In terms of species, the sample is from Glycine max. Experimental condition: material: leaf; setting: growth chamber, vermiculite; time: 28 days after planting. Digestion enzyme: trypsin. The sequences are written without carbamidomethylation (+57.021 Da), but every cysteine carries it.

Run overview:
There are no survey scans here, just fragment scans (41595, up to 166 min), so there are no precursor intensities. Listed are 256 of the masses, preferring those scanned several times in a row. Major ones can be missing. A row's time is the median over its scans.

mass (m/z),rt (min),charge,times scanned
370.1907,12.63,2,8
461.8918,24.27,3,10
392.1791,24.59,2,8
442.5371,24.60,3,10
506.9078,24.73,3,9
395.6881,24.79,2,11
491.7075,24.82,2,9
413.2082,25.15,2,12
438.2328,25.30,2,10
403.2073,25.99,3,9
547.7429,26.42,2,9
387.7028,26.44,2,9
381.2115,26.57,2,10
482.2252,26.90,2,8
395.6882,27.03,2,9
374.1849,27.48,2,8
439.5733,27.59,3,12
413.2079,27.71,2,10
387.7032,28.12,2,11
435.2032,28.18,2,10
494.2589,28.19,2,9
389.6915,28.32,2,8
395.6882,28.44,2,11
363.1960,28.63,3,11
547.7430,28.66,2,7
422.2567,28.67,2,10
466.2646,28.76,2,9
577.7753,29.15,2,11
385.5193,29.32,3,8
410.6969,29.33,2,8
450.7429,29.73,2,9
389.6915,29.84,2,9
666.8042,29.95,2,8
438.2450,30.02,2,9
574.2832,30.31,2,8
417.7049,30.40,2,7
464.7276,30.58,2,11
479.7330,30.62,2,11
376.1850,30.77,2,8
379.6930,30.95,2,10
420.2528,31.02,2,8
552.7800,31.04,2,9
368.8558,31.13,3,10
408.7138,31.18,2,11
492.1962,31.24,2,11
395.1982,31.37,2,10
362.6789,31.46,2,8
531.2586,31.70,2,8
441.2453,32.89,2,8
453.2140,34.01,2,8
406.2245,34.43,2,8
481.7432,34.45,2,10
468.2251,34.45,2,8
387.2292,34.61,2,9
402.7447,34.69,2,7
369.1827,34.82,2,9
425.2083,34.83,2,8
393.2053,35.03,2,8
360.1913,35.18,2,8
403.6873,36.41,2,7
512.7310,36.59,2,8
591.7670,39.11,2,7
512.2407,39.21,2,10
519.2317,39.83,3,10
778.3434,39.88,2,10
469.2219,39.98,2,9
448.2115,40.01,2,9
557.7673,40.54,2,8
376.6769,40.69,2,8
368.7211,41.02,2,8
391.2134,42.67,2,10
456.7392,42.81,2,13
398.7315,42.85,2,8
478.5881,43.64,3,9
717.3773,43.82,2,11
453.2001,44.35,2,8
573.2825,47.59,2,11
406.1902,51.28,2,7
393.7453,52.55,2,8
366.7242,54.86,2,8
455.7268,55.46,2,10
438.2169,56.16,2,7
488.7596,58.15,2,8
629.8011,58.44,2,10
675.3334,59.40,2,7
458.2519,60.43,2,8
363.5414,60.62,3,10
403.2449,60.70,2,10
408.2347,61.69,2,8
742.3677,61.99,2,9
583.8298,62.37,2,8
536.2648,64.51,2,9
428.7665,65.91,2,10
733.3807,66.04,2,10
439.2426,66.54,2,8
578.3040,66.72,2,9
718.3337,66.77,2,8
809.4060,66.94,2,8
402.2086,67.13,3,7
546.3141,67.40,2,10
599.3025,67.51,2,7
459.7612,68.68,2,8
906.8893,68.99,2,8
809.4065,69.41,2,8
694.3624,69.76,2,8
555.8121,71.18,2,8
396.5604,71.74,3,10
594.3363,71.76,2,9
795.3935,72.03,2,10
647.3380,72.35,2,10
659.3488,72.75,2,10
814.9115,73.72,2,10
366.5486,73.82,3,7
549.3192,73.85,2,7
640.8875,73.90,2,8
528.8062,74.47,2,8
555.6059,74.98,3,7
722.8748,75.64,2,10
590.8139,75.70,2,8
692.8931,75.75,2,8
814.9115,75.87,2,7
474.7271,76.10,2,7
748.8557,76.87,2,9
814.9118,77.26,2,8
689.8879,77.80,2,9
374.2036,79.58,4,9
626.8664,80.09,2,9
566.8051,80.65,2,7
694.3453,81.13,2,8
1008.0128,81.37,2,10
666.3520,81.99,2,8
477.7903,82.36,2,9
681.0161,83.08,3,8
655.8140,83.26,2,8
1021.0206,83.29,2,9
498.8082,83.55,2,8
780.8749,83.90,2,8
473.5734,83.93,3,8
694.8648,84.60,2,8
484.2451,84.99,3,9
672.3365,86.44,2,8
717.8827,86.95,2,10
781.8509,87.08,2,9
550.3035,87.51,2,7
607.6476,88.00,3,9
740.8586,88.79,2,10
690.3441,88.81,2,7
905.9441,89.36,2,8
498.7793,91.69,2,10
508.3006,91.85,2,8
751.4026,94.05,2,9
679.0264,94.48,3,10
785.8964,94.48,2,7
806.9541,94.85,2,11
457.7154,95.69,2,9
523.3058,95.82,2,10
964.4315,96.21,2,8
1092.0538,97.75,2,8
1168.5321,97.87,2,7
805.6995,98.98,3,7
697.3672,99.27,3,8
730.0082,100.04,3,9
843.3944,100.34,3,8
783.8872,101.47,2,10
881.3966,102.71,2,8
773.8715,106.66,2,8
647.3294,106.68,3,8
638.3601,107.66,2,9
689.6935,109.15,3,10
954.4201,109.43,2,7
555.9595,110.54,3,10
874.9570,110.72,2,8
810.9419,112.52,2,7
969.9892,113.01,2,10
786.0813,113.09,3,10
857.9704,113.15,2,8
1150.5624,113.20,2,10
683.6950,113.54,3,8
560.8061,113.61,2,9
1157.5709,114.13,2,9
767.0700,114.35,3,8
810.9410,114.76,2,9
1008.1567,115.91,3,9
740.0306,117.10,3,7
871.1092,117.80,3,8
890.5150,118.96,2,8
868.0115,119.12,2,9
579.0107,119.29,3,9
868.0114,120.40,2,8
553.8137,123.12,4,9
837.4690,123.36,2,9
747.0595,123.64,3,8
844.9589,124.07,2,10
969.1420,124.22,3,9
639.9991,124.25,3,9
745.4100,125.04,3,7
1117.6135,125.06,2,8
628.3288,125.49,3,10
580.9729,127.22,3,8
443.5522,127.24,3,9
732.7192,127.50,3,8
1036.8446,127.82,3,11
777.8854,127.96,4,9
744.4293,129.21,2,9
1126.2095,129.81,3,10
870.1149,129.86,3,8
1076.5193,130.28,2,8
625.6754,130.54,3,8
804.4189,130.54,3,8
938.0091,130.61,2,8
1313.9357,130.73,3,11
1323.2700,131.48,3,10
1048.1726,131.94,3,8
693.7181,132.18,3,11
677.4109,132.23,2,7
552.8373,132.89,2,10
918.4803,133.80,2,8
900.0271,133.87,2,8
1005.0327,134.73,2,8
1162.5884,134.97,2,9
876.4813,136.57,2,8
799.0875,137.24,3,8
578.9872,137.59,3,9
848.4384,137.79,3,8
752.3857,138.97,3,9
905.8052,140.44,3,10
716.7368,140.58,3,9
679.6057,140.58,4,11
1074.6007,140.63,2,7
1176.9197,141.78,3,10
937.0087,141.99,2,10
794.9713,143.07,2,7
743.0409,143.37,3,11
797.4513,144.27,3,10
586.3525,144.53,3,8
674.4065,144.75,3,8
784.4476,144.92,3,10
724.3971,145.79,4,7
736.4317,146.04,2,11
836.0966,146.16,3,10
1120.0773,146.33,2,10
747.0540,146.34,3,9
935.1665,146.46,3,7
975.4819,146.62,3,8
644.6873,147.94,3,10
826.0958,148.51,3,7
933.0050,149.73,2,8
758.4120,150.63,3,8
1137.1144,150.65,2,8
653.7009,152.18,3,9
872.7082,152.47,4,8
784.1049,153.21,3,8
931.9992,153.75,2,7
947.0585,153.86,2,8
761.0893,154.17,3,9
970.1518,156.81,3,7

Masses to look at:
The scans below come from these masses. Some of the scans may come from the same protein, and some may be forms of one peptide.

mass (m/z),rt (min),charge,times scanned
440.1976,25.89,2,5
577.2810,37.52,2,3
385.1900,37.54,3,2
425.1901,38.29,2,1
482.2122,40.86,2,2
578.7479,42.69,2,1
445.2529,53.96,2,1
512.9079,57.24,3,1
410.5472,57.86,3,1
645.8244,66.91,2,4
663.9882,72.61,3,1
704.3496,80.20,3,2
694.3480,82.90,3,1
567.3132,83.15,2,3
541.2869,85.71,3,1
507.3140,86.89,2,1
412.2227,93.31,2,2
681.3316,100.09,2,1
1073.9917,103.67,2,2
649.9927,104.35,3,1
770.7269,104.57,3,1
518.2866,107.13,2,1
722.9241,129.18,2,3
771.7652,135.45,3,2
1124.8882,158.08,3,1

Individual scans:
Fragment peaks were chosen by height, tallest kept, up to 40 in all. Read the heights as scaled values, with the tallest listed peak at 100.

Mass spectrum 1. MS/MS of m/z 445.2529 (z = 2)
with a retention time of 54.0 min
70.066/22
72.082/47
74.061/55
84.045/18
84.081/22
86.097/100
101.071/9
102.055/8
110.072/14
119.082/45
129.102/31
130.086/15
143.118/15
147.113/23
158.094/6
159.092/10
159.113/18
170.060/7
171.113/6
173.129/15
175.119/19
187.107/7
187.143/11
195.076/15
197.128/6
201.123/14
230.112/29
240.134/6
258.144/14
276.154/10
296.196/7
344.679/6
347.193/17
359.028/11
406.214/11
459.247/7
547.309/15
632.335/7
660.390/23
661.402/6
Peptide: TQLSLAEK
Match probability: 99%
Source protein: Eukaryotic translation initiation factor 3 subunit F (LOC100811797, C6TC72)
Explained peaks: y1 = 147.113, y2 = 276.154, y3 = 347.193, y5 = 547.309, y6 = 660.390, b2 = 230.112, y1-H2O = 129.102, y1-NH3 = 130.086, y2-H2O = 258.144, a1 = 74.061, internal LS-CO = 173.129, internal LS = 201.123, imm(E-H2O) = 84.045, imm(K-NH3) = 84.081, imm(L/I) = 86.097, imm(Q) = 101.071, imm(E) = 102.055

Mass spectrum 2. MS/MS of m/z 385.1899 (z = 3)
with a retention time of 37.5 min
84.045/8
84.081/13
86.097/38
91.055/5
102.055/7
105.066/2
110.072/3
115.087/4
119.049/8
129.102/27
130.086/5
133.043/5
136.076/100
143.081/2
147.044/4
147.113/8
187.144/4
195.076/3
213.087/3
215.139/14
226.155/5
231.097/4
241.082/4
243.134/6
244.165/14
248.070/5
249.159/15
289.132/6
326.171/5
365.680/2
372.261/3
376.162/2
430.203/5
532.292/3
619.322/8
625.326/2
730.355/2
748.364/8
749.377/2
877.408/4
Peptide: YLEESCKPK
Match probability: 99%
Source protein: Cytochrome b-c1 complex subunit 6 (GLYMA_15G050500, A0A0R0FX70)
Explained peaks: y1 = 147.113, y2 = 244.165, y3 = 372.261, y4 = 532.292, y5 = 619.322, y6 = 748.364, y7 = 877.408, y1-H2O = 129.102, y1-NH3 = 130.086, y2-H2O = 226.155, y6-H2O = 730.355, y6-H2O++ = 365.680, y7-H2O++ = 430.203, a2 = 249.159, internal LE-CO = 215.139, internal LE = 243.134, internal SC = 248.070, internal CK = 289.132, internal SCK = 376.162, imm(E-H2O) = 84.045, imm(K-NH3) = 84.081, imm(L/I) = 86.097, imm(E) = 102.055, imm(C(cam)) = 133.043, imm(Y) = 136.076

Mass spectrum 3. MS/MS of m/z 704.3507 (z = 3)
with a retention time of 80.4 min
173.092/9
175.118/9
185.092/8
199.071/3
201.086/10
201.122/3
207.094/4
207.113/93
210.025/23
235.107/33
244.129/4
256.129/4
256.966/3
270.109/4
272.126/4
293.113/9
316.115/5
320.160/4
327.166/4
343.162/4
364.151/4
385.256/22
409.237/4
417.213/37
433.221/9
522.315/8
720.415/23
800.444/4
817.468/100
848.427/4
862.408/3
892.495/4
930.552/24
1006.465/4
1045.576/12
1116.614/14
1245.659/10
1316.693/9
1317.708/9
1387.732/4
Peptide: AYESATTAAEADLPPTHPIR
Match probability: 99%
Source protein: a variant or close relative of 14-3-3-like protein D (GF14D, Q96453)
Explained peaks: y1 = 175.118, y3 = 385.256, y4 = 522.315, y6 = 720.415, y7 = 817.468, y7++ = 409.237, y8 = 930.552, y9 = 1045.576, y10 = 1116.614, y11 = 1245.659, y12 = 1316.693, y13 = 1387.732, b2 = 235.107, b3 = 364.151, y7-NH3 = 800.444, a2 = 207.113, internal AT = 173.092, internal AE = 201.086, internal TAA = 244.129, internal AAE = 272.126, internal YE = 293.113, internal EAD = 316.115, internal AAEA = 343.162, internal PPTH = 433.221, y12 isotope = 1317.708

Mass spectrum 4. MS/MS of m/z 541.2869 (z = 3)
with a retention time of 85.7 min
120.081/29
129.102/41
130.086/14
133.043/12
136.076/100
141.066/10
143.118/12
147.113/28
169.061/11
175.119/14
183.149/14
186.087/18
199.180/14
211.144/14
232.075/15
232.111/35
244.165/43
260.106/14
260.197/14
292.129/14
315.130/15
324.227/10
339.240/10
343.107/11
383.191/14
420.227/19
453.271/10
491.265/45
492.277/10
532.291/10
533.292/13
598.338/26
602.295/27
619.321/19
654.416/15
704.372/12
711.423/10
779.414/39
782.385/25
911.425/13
Peptide: CVKPLLEYQACIK
Match probability: 99%
Source protein: Cytochrome b-c1 complex subunit 6 (GLYMA_15G050500, A0A0R0FX70)
Explained peaks: y1 = 147.113, y2 = 260.197, y3 = 420.227, y4 = 491.265, y5 = 619.321, y6 = 782.385, y7 = 911.425, b2 = 260.106, b5 = 598.338, b6 = 711.423, y1-H2O = 129.102, y1-NH3 = 130.086, y5-NH3 = 602.295, a1 = 133.043, a2 = 232.111, internal PL-CO = 183.149, internal PL = 211.144, internal AC = 232.075, internal YQ = 292.129, internal PLL = 324.227, internal KPL = 339.240, internal PLLE = 453.271, imm(Y) = 136.076

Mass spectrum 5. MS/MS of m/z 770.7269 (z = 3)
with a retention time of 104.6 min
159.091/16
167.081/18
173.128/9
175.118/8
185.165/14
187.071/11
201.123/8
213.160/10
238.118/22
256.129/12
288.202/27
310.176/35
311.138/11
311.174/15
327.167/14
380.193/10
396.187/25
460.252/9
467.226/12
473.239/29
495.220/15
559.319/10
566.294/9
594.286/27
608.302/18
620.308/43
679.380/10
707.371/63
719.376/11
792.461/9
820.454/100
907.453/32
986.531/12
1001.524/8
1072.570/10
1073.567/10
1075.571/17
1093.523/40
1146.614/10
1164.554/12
Peptide: VIDEHLIPSAAAGESTVFYYK
Match probability: 99%
Source protein: 14-3-3-like protein D (GF14D, Q96453)
Explained peaks: y2 = 310.176, y3 = 473.239, y4 = 620.308, y5 = 719.376, y7 = 907.453, y9 = 1093.523, y10 = 1164.554, b2 = 213.160, b5 = 594.286, b6 = 707.371, b7 = 820.454, b10 = 1075.571, b11 = 1146.614, b9-H2O = 986.531, a2 = 185.165, a5 = 566.294, a6 = 679.380, a7 = 792.461, internal TV-CO = 173.128, internal GE = 187.071, internal TV = 201.123, internal PSA-H2O = 238.118, internal PSA = 256.129, internal FY = 311.138, internal PSAA = 327.167, internal EHL = 380.193, internal IDEH = 495.220

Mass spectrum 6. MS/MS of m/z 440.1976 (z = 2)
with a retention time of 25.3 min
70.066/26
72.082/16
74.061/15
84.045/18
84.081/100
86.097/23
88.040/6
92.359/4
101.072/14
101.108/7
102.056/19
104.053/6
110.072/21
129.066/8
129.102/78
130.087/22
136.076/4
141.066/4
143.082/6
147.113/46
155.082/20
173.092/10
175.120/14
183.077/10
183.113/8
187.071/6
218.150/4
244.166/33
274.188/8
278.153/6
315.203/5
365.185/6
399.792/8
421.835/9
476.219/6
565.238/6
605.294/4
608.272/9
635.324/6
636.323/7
Peptide: EAADQSMK
Match probability: 98%
Source protein: 14-3-3-like protein D (GF14D, Q96453)
Explained peaks: y1 = 147.113, y2 = 278.153, y3 = 365.185, y5 = 608.272, y1-H2O = 129.102, y1-NH3 = 130.087, y4-NH3 = 476.219, b2-H2O = 183.077, a1 = 102.056, a2 = 173.092, imm(E-H2O) = 84.045, imm(K-NH3) = 84.081, imm(D) = 88.040, imm(Q) = 101.072, imm(K) = 101.108, imm(M) = 104.053

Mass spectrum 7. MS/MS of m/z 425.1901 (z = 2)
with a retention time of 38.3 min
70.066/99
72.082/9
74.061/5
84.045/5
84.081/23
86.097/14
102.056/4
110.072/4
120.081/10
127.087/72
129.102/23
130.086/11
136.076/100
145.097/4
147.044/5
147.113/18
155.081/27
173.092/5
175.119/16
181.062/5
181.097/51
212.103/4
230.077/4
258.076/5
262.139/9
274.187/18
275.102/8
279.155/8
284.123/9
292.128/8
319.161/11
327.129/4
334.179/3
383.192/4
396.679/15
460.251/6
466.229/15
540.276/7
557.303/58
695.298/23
Peptide: GPGGDFGDK
Match probability: 99%
Source protein: a variant or close relative of Plectin/eS10 N-terminal domain-containing protein (LOC100499910, I1K6E7)
Explained peaks: y1 = 147.113, y2 = 262.139, y3 = 319.161, y4 = 466.229, y7 = 695.298, y8++ = 396.679, b2 = 155.081, b3 = 212.103, y1-H2O = 129.102, y1-NH3 = 130.086, a2 = 127.087, internal GGD = 230.077, internal PGGD = 327.129, imm(P) = 70.066, imm(K-NH3) = 84.081, imm(F) = 120.081

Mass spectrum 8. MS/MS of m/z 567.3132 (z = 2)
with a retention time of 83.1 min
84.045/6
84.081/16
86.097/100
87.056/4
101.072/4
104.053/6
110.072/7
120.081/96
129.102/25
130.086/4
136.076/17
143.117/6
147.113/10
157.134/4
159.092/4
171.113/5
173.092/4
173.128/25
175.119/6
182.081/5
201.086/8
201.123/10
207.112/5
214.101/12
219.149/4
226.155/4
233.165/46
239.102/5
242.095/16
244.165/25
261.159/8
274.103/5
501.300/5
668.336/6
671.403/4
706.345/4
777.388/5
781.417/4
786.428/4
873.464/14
Peptide: FISDAVGSIPK
Match probability: 50%
Other contenders: FISDAVGSLPK (50%)
Source protein: a variant or close relative of Eukaryotic translation initiation factor 3 subunit F (LOC100811797, C6TC72)
Explained peaks, taking the likeliest candidate: y1 = 147.113, y2 = 244.165, y5 = 501.300, y7 = 671.403, y8 = 786.428, y9 = 873.464, b2 = 261.159, b8 = 777.388, y1-H2O = 129.102, y1-NH3 = 130.086, y2-H2O = 226.155, a2 = 233.165, internal AV-CO = 143.117, internal AV = 171.113, internal IS-CO = 173.128, internal IS = 201.123, internal SDA = 274.103, imm(K-NH3) = 84.081, imm(L/I) = 86.097, imm(F) = 120.081

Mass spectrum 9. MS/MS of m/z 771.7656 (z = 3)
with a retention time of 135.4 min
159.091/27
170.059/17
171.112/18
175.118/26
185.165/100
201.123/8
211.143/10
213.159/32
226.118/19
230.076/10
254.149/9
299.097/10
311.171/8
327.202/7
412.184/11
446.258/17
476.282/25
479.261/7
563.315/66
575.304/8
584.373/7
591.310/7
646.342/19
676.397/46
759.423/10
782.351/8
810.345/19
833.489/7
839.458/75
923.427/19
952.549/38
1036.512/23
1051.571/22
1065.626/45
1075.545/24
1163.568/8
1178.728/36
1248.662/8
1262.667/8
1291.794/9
Peptide: LVNDSLQDHLLLLYLSSITR
Match probability: 99%
Source protein: Eukaryotic translation initiation factor 3 subunit F (LOC100811797, C6TC72)
Explained peaks: y1 = 175.118, y4 = 476.282, y5 = 563.315, y6 = 676.397, y7 = 839.458, y8 = 952.549, y9 = 1065.626, y11 = 1291.794, b2 = 213.159, b3 = 327.202, b11 = 1248.662, a2 = 185.165, internal SL = 201.123, internal ND = 230.076, internal DHLL = 479.261
Looks chimeric with: AVASISAGNDELIGQMIAEAIDK, charge 3, m/z 772.73; its peaks: b2 = 171.112, y4 = 446.258, y5 = 575.304, y6 = 646.342, y7 = 759.423, y10 = 1075.545

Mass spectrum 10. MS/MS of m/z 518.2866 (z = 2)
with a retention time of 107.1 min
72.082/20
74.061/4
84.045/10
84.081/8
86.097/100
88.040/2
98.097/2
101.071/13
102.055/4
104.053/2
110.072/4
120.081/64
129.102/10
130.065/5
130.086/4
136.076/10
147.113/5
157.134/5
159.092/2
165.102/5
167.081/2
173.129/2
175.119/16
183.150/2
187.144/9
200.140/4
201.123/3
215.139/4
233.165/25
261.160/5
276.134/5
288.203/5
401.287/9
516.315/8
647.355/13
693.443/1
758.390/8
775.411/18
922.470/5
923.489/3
Peptide: LFQMDLLR
Match probability: 99%
Source protein: NAD-dependent epimerase/dehydratase domain-containing protein (LOC100803241, A0A0R0LA35)
Explained peaks: y1 = 175.119, y2 = 288.203, y3 = 401.287, y4 = 516.315, y5 = 647.355, y6 = 775.411, b2 = 261.160, y6-NH3 = 758.390, a2 = 233.165, internal FQ = 276.134, imm(Q-NH3) = 84.045, imm(L/I) = 86.097, imm(D) = 88.040, imm(Q) = 101.071, imm(M) = 104.053, imm(F) = 120.081

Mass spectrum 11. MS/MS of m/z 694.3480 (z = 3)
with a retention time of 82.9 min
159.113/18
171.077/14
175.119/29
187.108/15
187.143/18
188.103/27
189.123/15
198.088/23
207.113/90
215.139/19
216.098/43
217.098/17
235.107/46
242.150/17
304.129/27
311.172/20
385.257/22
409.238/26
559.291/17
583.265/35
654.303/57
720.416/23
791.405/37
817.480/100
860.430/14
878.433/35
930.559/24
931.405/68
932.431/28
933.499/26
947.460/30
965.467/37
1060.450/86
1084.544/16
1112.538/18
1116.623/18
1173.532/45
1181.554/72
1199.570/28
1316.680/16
Peptide: AYESATAAAEADLPPTHPIR
Match probability: 90%
Source protein: 14-3-3-like protein D (GF14D, Q96453)
Explained peaks: y1 = 175.119, y3 = 385.257, y6 = 720.416, y7 = 817.480, y7++ = 409.238, y8 = 930.559, y10 = 1116.623, y12 = 1316.680, b2 = 235.107, b2-H2O = 217.098, a2 = 207.113
Looks chimeric with: RFVESTASSFSVA, charge 2, m/z 694.34; its peaks: y2 = 189.123, b7 = 791.405, b8 = 878.433, b9 = 965.467, b10 = 1112.538, b11 = 1199.570

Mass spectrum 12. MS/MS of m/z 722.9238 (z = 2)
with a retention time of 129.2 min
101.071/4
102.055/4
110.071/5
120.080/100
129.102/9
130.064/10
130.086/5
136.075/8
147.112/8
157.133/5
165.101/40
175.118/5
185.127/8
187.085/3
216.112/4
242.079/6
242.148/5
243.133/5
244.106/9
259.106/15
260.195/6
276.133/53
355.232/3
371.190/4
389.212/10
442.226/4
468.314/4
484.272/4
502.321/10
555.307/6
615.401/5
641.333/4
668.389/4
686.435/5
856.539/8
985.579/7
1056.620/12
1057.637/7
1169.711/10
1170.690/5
Peptide: FQLAEGLAILELK
Match probability: 99%
Source protein: HMA domain-containing protein (LOC100305469, A0A0R0ESZ7)
Explained peaks: y1 = 147.112, y2 = 260.195, y4 = 502.321, y5 = 615.401, y6 = 686.435, y8 = 856.539, y9 = 985.579, y11 = 1169.711, b2 = 276.133, b3 = 389.212, b10 = 1056.620, y1-H2O = 129.102, y1-NH3 = 130.086, b2-NH3 = 259.106, internal LA-CO = 157.133, internal LA = 185.127, internal QL = 242.148, internal LE = 243.133, internal GLAI = 355.232, internal LAEG = 371.190, internal QLAE = 442.226, imm(Q) = 101.071, imm(E) = 102.055, imm(F) = 120.080

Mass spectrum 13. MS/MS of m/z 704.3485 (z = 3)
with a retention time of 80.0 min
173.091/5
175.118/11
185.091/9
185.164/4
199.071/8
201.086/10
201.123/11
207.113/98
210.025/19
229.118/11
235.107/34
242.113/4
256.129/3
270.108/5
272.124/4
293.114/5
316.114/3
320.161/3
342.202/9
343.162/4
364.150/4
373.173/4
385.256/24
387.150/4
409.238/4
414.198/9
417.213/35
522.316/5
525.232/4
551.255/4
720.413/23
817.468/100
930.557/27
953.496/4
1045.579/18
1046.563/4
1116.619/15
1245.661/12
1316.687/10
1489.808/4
The same precursor as scan 3 and at about the same time. Shared peaks include scan 3's y6, y7, y7++, y8, y9, y10, y11 and y12.
Peptide: AYESATTAAEADLPPTHPIR
Match probability: 99%
Source protein: a variant or close relative of 14-3-3-like protein D (GF14D, Q96453)
Explained peaks: y1 = 175.118, y3 = 385.256, y4 = 522.316, y6 = 720.413, y7 = 817.468, y7++ = 409.238, y8 = 930.557, y9 = 1045.579, y10 = 1116.619, y11 = 1245.661, y12 = 1316.687, b2 = 235.107, b3 = 364.150, a2 = 207.113, internal AT = 173.091, internal AE = 201.086, internal DL-CO = 201.123, internal DL = 229.118, internal AAE = 272.124, internal YE = 293.114, internal EAD = 316.114, internal AAEA = 343.162, internal TAAE = 373.173, internal AEAD = 387.150

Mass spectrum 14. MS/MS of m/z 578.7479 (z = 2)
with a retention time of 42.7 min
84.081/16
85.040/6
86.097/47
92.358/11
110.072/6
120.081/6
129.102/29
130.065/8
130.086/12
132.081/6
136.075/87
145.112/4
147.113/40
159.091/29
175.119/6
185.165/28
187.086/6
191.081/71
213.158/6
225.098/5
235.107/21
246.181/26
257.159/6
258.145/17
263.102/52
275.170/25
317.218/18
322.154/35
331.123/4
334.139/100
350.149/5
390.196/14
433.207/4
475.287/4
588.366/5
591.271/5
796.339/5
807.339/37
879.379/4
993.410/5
Peptide: YWSENSDQK
Match probability: 99%
Source protein: Purple acid phosphatase (PAP36, A0A2H4B934)
Explained peaks: y1 = 147.113, y2 = 275.170, y3 = 390.196, y5 = 591.271, y7 = 807.339, b2 = 350.149, y1-H2O = 129.102, y1-NH3 = 130.086, y2-H2O = 257.159, y2-NH3 = 258.145, a2 = 322.154, internal SEN = 331.123, imm(K-NH3) = 84.081, imm(Y) = 136.075, imm(W) = 159.091

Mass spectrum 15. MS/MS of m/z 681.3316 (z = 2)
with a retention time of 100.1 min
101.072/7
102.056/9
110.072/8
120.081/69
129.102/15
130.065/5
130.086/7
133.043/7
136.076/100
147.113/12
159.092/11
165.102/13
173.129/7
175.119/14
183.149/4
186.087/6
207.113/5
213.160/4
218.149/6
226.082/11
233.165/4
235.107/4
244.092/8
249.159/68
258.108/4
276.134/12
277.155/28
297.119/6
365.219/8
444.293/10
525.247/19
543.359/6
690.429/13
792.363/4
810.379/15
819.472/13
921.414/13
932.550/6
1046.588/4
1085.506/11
Peptide: YLFQEGVCFAK
Match probability: 98%
Source protein: Plectin/eS10 N-terminal domain-containing protein (LOC100499910, I1K6E7)
Explained peaks: y1 = 147.113, y2 = 218.149, y3 = 365.219, y4 = 525.247, y7 = 810.379, y9 = 1085.506, b2 = 277.155, y1-H2O = 129.102, y1-NH3 = 130.086, y7-H2O = 792.363, y8-NH3 = 921.414, a2 = 249.159, internal QE = 258.108, internal FQ = 276.134, imm(Q) = 101.072, imm(E) = 102.056, imm(F) = 120.081, imm(C(cam)) = 133.043, imm(Y) = 136.076
Looks chimeric with: ENANLEFVGVIR, charge 2, m/z 680.86; its peaks: y1 = 175.119, b2 = 244.092, y4 = 444.293, y5 = 543.359, y6 = 690.429, y7 = 819.472, y8 = 932.550

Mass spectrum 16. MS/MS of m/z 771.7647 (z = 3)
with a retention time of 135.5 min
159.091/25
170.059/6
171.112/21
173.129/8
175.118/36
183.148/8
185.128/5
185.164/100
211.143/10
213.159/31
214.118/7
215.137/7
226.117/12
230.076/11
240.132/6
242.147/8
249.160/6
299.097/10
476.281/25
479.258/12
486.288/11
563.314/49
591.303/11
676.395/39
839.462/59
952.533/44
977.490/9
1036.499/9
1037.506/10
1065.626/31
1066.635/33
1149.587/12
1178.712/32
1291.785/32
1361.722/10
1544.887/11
Same precursor as scan 9 and at about the same time. The peaks in common include that scan's y1, y4, y5, y6, y7, y8, y9 and y11.
Peptide: LVNDSLQDHLLLLYLSSITR
Match probability: 99%
Source protein: Eukaryotic translation initiation factor 3 subunit F (LOC100811797, C6TC72)
Explained peaks: y1 = 175.118, y4 = 476.281, y5 = 563.314, y6 = 676.395, y7 = 839.462, y8 = 952.533, y9 = 1065.626, y10 = 1178.712, y11 = 1291.785, b2 = 213.159, b12 = 1361.722, a2 = 185.164, internal VN = 214.118, internal IT = 215.137, internal ND = 230.076, internal LQ = 242.147, internal DHLL = 479.258, y9 isotope = 1066.635

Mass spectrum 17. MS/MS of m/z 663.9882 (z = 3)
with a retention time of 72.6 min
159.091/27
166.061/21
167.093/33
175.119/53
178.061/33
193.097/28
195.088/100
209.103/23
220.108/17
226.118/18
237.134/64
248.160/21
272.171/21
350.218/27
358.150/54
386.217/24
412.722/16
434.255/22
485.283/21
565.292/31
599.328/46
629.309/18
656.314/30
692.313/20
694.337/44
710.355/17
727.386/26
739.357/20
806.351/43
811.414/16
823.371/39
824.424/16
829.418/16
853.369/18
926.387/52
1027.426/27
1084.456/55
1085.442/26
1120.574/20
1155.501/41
Peptide: GYTVHATVQNLNDEAETK
Match probability: 90%
Source protein: NAD-dependent epimerase/dehydratase domain-containing protein (LOC100803241, A0A0R0LA35)
Explained peaks: y2 = 248.160, y6 = 692.313, y7 = 806.351, b8 = 829.418, b8-H2O = 811.414, a2 = 193.097
Looks chimeric with: VHLSGEEGHFDTYDTSGPQNVNPR, charge 4, m/z 664.81; its peaks: y1 = 175.119, b2 = 237.134, y2 = 272.171, b3 = 350.218, y3 = 386.217, y4 = 485.283, y5 = 599.328, y6 = 727.386

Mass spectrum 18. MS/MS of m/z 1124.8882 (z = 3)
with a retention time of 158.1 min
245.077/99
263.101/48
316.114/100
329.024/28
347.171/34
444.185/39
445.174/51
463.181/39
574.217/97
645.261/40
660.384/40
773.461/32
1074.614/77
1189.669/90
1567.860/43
Peptide: QAFDEAISELDTLNEESYKDSTLIMQLLR
Match probability: 60%
Source protein: 14-3-3-like protein D (GF14D, Q96453), if the peptide is right
Explained peaks: y5 = 660.384, y6 = 773.461, y9 = 1074.614, y10 = 1189.669, y13 = 1567.860, b3 = 347.171, b4-H2O = 444.185, b4-NH3 = 445.174, b5-NH3 = 574.217, b6-NH3 = 645.261, internal DE = 245.077, internal FD = 263.101, internal DEA = 316.114, internal AFDE = 463.181

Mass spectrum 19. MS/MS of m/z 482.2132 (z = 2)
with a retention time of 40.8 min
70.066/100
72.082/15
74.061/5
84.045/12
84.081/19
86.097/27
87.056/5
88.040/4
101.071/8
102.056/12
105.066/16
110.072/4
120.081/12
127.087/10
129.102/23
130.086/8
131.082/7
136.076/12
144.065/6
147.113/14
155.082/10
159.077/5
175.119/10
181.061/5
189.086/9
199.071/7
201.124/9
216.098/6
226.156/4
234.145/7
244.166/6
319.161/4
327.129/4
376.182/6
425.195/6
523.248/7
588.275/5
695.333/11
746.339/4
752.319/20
Peptide: GGPGGDFGGDK
Match probability: 99%
Source protein: Plectin/eS10 N-terminal domain-containing protein (LOC100499910, I1K6E7)
Explained peaks: y1 = 147.113, y3 = 319.161, y4 = 376.182, y5 = 523.248, y8 = 752.319, y9++ = 425.195, y1-H2O = 129.102, y1-NH3 = 130.086, a2 = 87.056, internal PGGD = 327.129, imm(P) = 70.066, imm(K-NH3) = 84.081, imm(D) = 88.040, imm(F) = 120.081

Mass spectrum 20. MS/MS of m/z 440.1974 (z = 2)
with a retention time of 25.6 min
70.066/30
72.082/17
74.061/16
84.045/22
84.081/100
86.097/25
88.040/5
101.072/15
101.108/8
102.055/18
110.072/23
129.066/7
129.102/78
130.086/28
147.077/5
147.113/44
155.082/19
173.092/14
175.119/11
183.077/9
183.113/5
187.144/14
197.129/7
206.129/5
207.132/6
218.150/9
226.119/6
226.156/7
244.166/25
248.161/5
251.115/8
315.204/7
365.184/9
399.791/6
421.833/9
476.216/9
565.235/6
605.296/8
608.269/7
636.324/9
The same precursor as scan 6 and at about the same time. Recurring here: scan 6's y1, y3 and y5.
Peptide: EAADQSMK
Match probability: 90%
Source protein: 14-3-3-like protein D (GF14D, Q96453)
Explained peaks: y1 = 147.113, y3 = 365.184, y5 = 608.269, y1-H2O = 129.102, y1-NH3 = 130.086, y4-NH3 = 476.216, b2-H2O = 183.077, a1 = 102.055, a2 = 173.092, imm(E-H2O) = 84.045, imm(K-NH3) = 84.081, imm(D) = 88.040, imm(Q) = 101.072, imm(K) = 101.108

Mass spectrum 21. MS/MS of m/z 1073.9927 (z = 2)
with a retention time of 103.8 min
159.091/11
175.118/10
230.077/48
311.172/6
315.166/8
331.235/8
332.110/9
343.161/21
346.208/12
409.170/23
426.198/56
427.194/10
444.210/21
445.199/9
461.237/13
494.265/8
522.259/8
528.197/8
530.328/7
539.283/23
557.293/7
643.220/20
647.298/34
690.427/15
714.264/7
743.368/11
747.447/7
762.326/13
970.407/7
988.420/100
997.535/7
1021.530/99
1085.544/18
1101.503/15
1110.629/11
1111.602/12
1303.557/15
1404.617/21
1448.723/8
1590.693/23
Peptide: DNLTLWTSDIPEDGEDAQK
Match probability: 99%
Source protein: 14-3-3-like protein D (GF14D, Q96453)
Explained peaks: y3 = 346.208, y4 = 461.237, y6 = 647.298, y7 = 762.326, y9 = 988.420, y10 = 1101.503, y12 = 1303.557, y13 = 1404.617, y14 = 1590.693, b2 = 230.077, b3 = 343.161, b4 = 444.210, b5 = 557.293, b6 = 743.368, y9-H2O = 970.407, b4-H2O = 426.198, b5-H2O = 539.283, a3 = 315.166, internal PEDGE = 528.197, internal PEDGED = 643.220, imm(W) = 159.091

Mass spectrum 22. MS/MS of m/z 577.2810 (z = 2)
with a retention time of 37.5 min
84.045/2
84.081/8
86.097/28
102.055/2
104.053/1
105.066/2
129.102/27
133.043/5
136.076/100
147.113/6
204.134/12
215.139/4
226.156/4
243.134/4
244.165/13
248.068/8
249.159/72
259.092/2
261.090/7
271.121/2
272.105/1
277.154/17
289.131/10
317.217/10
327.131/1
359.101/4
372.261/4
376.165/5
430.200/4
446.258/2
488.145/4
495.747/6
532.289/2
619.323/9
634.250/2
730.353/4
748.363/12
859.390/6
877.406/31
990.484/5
Same neutral mass as scan 2, in a different charge state and at about the same time. Shared peaks include scan 2's y1, y2, y3, y4, y5, y6 and y7.
Peptide: YLEESCKPK
Match probability: 99%
Source protein: Cytochrome b-c1 complex subunit 6 (GLYMA_15G050500, A0A0R0FX70)
Explained peaks: y1 = 147.113, y2 = 244.165, y3 = 372.261, y4 = 532.289, y5 = 619.323, y6 = 748.363, y7 = 877.406, y8 = 990.484, y8++ = 495.747, b2 = 277.154, y1-H2O = 129.102, y2-H2O = 226.156, y6-H2O = 730.353, y7-H2O = 859.390, y7-H2O++ = 430.200, a2 = 249.159, internal LE-CO = 215.139, internal LE = 243.134, internal SC = 248.068, internal EE = 259.092, internal CK = 289.131, internal SCK = 376.165, imm(E-H2O) = 84.045, imm(K-NH3) = 84.081, imm(L/I) = 86.097, imm(E) = 102.055, imm(C(cam)) = 133.043, imm(Y) = 136.076

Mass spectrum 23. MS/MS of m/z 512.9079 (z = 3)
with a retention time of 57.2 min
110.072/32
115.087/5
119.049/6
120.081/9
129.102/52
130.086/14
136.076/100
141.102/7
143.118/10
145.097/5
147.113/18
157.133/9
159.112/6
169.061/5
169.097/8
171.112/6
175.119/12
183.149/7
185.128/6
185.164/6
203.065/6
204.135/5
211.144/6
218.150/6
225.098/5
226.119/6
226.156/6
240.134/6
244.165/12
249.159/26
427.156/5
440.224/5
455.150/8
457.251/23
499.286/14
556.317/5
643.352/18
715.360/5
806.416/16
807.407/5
Peptide: YIDSDHYSVPQGR
Match probability: 90%
Source protein: DUF642 domain-containing protein (LOC100788675, I1M1F0)
Explained peaks: y1 = 175.119, y4 = 457.251, y5 = 556.317, y6 = 643.352, y7 = 806.416, y4-NH3 = 440.224, a2 = 249.159, internal DS = 203.065, internal PQ = 226.119, internal DSDH = 455.150, imm(H) = 110.072, imm(Y) = 136.076

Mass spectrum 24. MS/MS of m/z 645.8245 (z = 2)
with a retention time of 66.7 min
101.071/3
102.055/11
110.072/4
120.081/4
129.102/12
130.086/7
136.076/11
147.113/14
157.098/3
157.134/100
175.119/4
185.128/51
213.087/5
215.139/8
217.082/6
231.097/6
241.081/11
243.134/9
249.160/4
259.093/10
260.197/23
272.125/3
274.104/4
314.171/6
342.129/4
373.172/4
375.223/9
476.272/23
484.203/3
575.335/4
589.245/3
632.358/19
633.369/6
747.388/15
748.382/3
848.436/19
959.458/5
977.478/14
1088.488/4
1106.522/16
Peptide: ALEETDGVTDLK
Match probability: 99%
Source protein: HMA domain-containing protein (LOC100305469, A0A0R0ESZ7)
Explained peaks: y1 = 147.113, y2 = 260.197, y3 = 375.223, y4 = 476.272, y5 = 575.335, y6 = 632.358, y7 = 747.388, y8 = 848.436, y9 = 977.478, y10 = 1106.522, b2 = 185.128, b3 = 314.171, y1-H2O = 129.102, y1-NH3 = 130.086, a2 = 157.134, internal GV = 157.098, internal ET-H2O = 213.087, internal LE-CO = 215.139, internal TD = 217.082, internal ET = 231.097, internal EE-H2O = 241.081, internal LE = 243.134, internal EE = 259.093, internal DGV = 272.125, internal TDG = 274.104, internal TDGV = 373.172, imm(E) = 102.055

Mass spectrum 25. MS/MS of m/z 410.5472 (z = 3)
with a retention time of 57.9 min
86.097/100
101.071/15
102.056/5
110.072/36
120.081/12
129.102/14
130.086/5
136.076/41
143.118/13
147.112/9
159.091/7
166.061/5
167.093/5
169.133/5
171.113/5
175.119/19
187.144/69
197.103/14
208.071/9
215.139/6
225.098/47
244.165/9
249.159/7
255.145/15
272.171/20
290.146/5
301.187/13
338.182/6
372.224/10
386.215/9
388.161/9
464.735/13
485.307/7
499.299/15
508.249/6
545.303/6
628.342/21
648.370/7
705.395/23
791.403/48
Peptide: TLSHYELNPR
Match probability: 99%
Source protein: Purple acid phosphatase (PAP36, A0A2H4B934)
Explained peaks: y1 = 175.119, y2 = 272.171, y3 = 386.215, y4 = 499.299, y5 = 628.342, y6 = 791.403, y7++ = 464.735, y8++ = 508.249, b2 = 215.139, y2-NH3 = 255.145, a2 = 187.144, internal SH-CO = 197.103, internal SH = 225.098, internal LSH = 338.182, internal SHY = 388.161, imm(L/I) = 86.097, imm(E) = 102.056, imm(H) = 110.072, imm(Y) = 136.076

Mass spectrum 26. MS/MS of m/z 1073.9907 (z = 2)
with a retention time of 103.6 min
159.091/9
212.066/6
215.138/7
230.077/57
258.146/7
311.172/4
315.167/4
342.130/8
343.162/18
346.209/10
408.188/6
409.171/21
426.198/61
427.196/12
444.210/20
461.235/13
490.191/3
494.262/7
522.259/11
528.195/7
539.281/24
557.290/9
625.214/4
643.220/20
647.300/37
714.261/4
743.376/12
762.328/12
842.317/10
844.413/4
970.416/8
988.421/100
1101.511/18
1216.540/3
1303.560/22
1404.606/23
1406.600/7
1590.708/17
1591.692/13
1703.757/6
The same precursor as scan 21 and at about the same time. The peaks in common include scan 21's y4, y6, y7, y9, y10, y12, y13 and y14.
Peptide: DNLTLWTSDIPEDGEDAQK
Match probability: 99%
Source protein: 14-3-3-like protein D (GF14D, Q96453)
Explained peaks: y3 = 346.209, y4 = 461.235, y6 = 647.300, y7 = 762.328, y9 = 988.421, y10 = 1101.511, y11 = 1216.540, y12 = 1303.560, y13 = 1404.606, y14 = 1590.708, y15 = 1703.757, b2 = 230.077, b3 = 343.162, b4 = 444.210, b5 = 557.290, b6 = 743.376, b7 = 844.413, y2-NH3 = 258.146, y9-H2O = 970.416, b2-H2O = 212.066, b4-H2O = 426.198, b5-H2O = 539.281, a3 = 315.167, internal LT = 215.138, internal PED = 342.130, internal WTSD = 490.191, internal PEDGE = 528.195, internal PEDGED = 643.220, imm(W) = 159.091

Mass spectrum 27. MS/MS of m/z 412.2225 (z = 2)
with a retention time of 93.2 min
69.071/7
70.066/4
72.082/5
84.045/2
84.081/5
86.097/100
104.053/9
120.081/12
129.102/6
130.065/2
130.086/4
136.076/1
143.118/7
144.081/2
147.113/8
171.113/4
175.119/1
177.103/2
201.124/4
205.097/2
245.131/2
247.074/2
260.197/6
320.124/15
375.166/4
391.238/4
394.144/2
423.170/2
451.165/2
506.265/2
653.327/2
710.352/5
Peptide: IGFDMLK
Match probability: 99%
Source protein: Eukaryotic translation initiation factor 3 subunit F (LOC100811797, C6TC72)
Explained peaks: y1 = 147.113, y2 = 260.197, y3 = 391.238, y4 = 506.265, y5 = 653.327, y6 = 710.352, b2 = 171.113, y1-H2O = 129.102, y1-NH3 = 130.086, a2 = 143.118, internal GF-CO = 177.103, internal GF = 205.097, internal ML = 245.131, internal DM = 247.074, internal GFD = 320.124, internal FDM = 394.144, internal GFDM = 451.165, imm(K-NH3) = 84.081, imm(L/I) = 86.097, imm(M) = 104.053, imm(F) = 120.081

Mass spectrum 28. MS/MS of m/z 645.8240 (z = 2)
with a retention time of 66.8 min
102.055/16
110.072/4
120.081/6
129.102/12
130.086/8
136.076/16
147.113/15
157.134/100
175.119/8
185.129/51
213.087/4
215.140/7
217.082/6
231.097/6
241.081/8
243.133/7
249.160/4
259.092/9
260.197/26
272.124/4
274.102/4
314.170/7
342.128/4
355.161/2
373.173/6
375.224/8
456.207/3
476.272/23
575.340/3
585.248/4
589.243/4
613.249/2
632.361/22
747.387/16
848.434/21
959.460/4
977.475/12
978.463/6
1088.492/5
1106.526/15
The same precursor as scan 24 and at about the same time. The peaks in common include that scan's y3, y4, y5, y6, y7, y8, y9 and y10.
Peptide: ALEETDGVTDLK
Match probability: 99%
Source protein: HMA domain-containing protein (LOC100305469, A0A0R0ESZ7)
Explained peaks: y1 = 147.113, y2 = 260.197, y3 = 375.224, y4 = 476.272, y5 = 575.340, y6 = 632.361, y7 = 747.387, y8 = 848.434, y9 = 977.475, y10 = 1106.526, b2 = 185.129, b3 = 314.170, y1-H2O = 129.102, y1-NH3 = 130.086, y9-H2O = 959.460, a2 = 157.134, internal ET-H2O = 213.087, internal LE-CO = 215.140, internal TD = 217.082, internal ET = 231.097, internal EE-H2O = 241.081, internal LE = 243.133, internal EE = 259.092, internal DGV = 272.124, internal TDG = 274.102, internal TDGV = 373.173, imm(E) = 102.055

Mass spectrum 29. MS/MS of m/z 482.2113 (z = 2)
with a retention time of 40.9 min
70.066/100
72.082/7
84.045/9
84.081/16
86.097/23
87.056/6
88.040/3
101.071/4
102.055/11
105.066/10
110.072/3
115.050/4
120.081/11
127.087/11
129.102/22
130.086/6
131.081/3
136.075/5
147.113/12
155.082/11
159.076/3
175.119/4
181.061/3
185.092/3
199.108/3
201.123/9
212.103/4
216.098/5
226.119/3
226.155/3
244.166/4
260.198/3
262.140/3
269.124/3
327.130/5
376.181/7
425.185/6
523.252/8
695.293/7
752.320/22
The same precursor as scan 19 and at about the same time. Shared peaks include scan 19's y1, y4, y5, y8 and y9++.
Peptide: GGPGGDFGGDK
Match probability: 99%
Source protein: Plectin/eS10 N-terminal domain-containing protein (LOC100499910, I1K6E7)
Explained peaks: y1 = 147.113, y2 = 262.140, y4 = 376.181, y5 = 523.252, y7 = 695.293, y8 = 752.320, y9++ = 425.185, b2 = 115.050, b3 = 212.103, b4 = 269.124, y1-H2O = 129.102, y1-NH3 = 130.086, a2 = 87.056, internal GP-CO = 127.087, internal GP = 155.082, internal PGGD = 327.130, imm(P) = 70.066, imm(K-NH3) = 84.081, imm(D) = 88.040, imm(F) = 120.081

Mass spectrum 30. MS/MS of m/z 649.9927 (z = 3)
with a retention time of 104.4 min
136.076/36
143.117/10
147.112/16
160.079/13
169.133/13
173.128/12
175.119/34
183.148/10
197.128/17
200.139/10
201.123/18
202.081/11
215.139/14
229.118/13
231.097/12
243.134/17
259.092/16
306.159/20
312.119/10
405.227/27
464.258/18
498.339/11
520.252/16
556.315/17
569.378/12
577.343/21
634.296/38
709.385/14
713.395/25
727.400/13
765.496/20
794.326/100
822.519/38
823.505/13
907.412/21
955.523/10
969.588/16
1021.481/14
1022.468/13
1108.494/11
Peptide: QKVELELSNICNDVMR
Match probability: 99%
Source protein: 14-3-3-like protein D (GF14D, Q96453)
Explained peaks: y1 = 175.119, y2 = 306.159, y3 = 405.227, y4 = 520.252, y5 = 634.296, y6 = 794.326, y7 = 907.412, y9 = 1108.494, b6 = 727.400, b8++ = 464.258, b6-H2O = 709.385, internal LS-CO = 173.128, internal LS = 201.123, internal SN = 202.081, internal EL-CO = 215.139, internal VE = 229.118, internal EL = 243.134
Looks chimeric with: EEAFGPVAPLLR, charge 2, m/z 649.86; its peaks: b2 = 259.092, y4 = 498.339, y5 = 569.378, y7 = 765.496, y8 = 822.519, y9 = 969.588

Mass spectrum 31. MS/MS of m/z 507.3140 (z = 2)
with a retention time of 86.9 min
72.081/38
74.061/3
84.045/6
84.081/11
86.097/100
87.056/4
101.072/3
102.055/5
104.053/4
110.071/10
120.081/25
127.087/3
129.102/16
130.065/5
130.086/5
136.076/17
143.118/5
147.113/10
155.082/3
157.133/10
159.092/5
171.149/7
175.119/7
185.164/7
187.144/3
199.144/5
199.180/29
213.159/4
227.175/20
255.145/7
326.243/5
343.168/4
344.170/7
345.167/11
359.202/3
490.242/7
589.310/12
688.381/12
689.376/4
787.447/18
Peptide: LIVVVMSPR
Match probability: 99%
Source protein: Phytocyanin domain-containing protein (LOC100305551, C6SVL3)
Explained peaks: y1 = 175.119, y3 = 359.202, y4 = 490.242, y5 = 589.310, y6 = 688.381, y7 = 787.447, b2 = 227.175, b3 = 326.243, y2-NH3 = 255.145, a2 = 199.180, internal VV-CO = 171.149, internal IV-CO = 185.164, internal VV = 199.144, internal IV = 213.159, imm(V) = 72.081, imm(L/I) = 86.097, imm(M) = 104.053

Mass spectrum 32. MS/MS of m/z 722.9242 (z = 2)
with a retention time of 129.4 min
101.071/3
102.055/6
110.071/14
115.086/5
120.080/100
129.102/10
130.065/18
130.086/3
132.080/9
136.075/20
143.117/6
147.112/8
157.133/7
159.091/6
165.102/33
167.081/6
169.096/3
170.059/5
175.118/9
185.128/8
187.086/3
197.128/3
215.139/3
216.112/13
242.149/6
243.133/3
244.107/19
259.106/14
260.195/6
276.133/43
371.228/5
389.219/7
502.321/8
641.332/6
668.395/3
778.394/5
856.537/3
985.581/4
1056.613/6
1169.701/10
Same precursor as scan 12 and at about the same time. The peaks in common include scan 12's b3, b10, y1, y2, y4, y8, y9 and y11.
Peptide: FQLAEGLAILELK
Match probability: 99%
Source protein: HMA domain-containing protein (LOC100305469, A0A0R0ESZ7)
Explained peaks: y1 = 147.112, y2 = 260.195, y4 = 502.321, y8 = 856.537, y9 = 985.581, y11 = 1169.701, b2 = 276.133, b3 = 389.219, b10 = 1056.613, y1-H2O = 129.102, y1-NH3 = 130.086, y3-H2O = 371.228, b2-NH3 = 259.106, internal LA-CO = 157.133, internal LA = 185.128, internal LE-CO = 215.139, internal QL = 242.149, internal LE = 243.133, imm(Q) = 101.071, imm(E) = 102.055, imm(F) = 120.080

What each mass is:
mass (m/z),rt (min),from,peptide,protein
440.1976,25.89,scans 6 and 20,EAADQSMK,GF14D
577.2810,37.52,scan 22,YLEESCKPK,Cytochrome b-c1 complex subunit 6 (A0A0R0FX70)
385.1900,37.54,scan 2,YLEESCKPK,Cytochrome b-c1 complex subunit 6 (A0A0R0FX70)
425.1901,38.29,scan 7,GPGGDFGDK,a variant or close relative of Plectin/eS10 N-terminal domain-containing protein (I1K6E7)
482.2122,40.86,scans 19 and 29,GGPGGDFGGDK,Plectin/eS10 N-terminal domain-containing protein (I1K6E7)
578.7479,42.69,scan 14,YWSENSDQK,PAP36
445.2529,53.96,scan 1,TQLSLAEK,Eukaryotic translation initiation factor 3 subunit F (C6TC72)
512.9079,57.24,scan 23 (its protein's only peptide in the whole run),YIDSDHYSVPQGR,DUF642 domain-containing protein (I1M1F0) (rests on one peptide)
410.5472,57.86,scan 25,TLSHYELNPR,PAP36
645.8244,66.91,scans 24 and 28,ALEETDGVTDLK,HMA domain-containing protein (A0A0R0ESZ7)
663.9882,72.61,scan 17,GYTVHATVQNLNDEAETK,NAD-dependent epimerase/dehydratase domain-containing protein (A0A0R0LA35)
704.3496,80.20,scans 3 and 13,AYESATTAAEADLPPTHPIR,a variant or close relative of GF14D
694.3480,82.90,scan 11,AYESATAAAEADLPPTHPIR,GF14D
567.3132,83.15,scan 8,FISDAVGSIPK (I or L uncertain),a variant or close relative of Eukaryotic translation initiation factor 3 subunit F (C6TC72)
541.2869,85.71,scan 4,CVKPLLEYQACIK,Cytochrome b-c1 complex subunit 6 (A0A0R0FX70)
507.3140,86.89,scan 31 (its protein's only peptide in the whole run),LIVVVMSPR,Phytocyanin domain-containing protein (C6SVL3) (rests on one peptide)
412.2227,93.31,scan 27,IGFDMLK,Eukaryotic translation initiation factor 3 subunit F (C6TC72)
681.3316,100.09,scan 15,YLFQEGVCFAK,Plectin/eS10 N-terminal domain-containing protein (I1K6E7)
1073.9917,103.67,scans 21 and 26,DNLTLWTSDIPEDGEDAQK,GF14D
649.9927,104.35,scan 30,QKVELELSNICNDVMR,GF14D
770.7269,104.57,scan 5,VIDEHLIPSAAAGESTVFYYK,GF14D
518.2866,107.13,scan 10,LFQMDLLR,NAD-dependent epimerase/dehydratase domain-containing protein (A0A0R0LA35)
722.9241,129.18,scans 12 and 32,FQLAEGLAILELK,HMA domain-containing protein (A0A0R0ESZ7)
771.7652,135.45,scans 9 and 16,LVNDSLQDHLLLLYLSSITR,Eukaryotic translation initiation factor 3 subunit F (C6TC72)
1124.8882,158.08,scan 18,QAFDEAISELDTLNEESYKDSTLIMQLLR (uncertain),"GF14D, if the peptide is right"

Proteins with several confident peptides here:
- Scans 1, 8, 9, 16 and 27: 4 peptides of Eukaryotic translation initiation factor 3 subunit F (LOC100811797, C6TC72) or of its close relatives.
- Scans 2, 4 and 22: 2 peptides of Cytochrome b-c1 complex subunit 6 (GLYMA_15G050500, A0A0R0FX70). These scans cover residues 20-41 of its 77 residues.
- Scans 3, 5, 6, 11, 13, 20, 21, 26 and 30: 6 peptides of 14-3-3-like protein D (GF14D, Q96453) or of its close relatives. Scan 18 may belong here too.
- Scans 7, 15, 19 and 29: 3 peptides of Plectin/eS10 N-terminal domain-containing protein (LOC100499910, I1K6E7) or of its close relatives.
- Scans 10 and 17: 2 peptides of NAD-dependent epimerase/dehydratase domain-containing protein (LOC100803241, A0A0R0LA35). These scans cover residues 26-43 and 57-64 of its 320 residues.
- Scans 12, 24, 28 and 32: 2 peptides of HMA domain-containing protein (LOC100305469, A0A0R0ESZ7). These scans cover residues 120-144 of its 184 residues.
- Scans 14 and 25: 2 peptides of Purple acid phosphatase (PAP36, A0A2H4B934). These scans cover residues 86-94 and 172-181 of its 466 residues.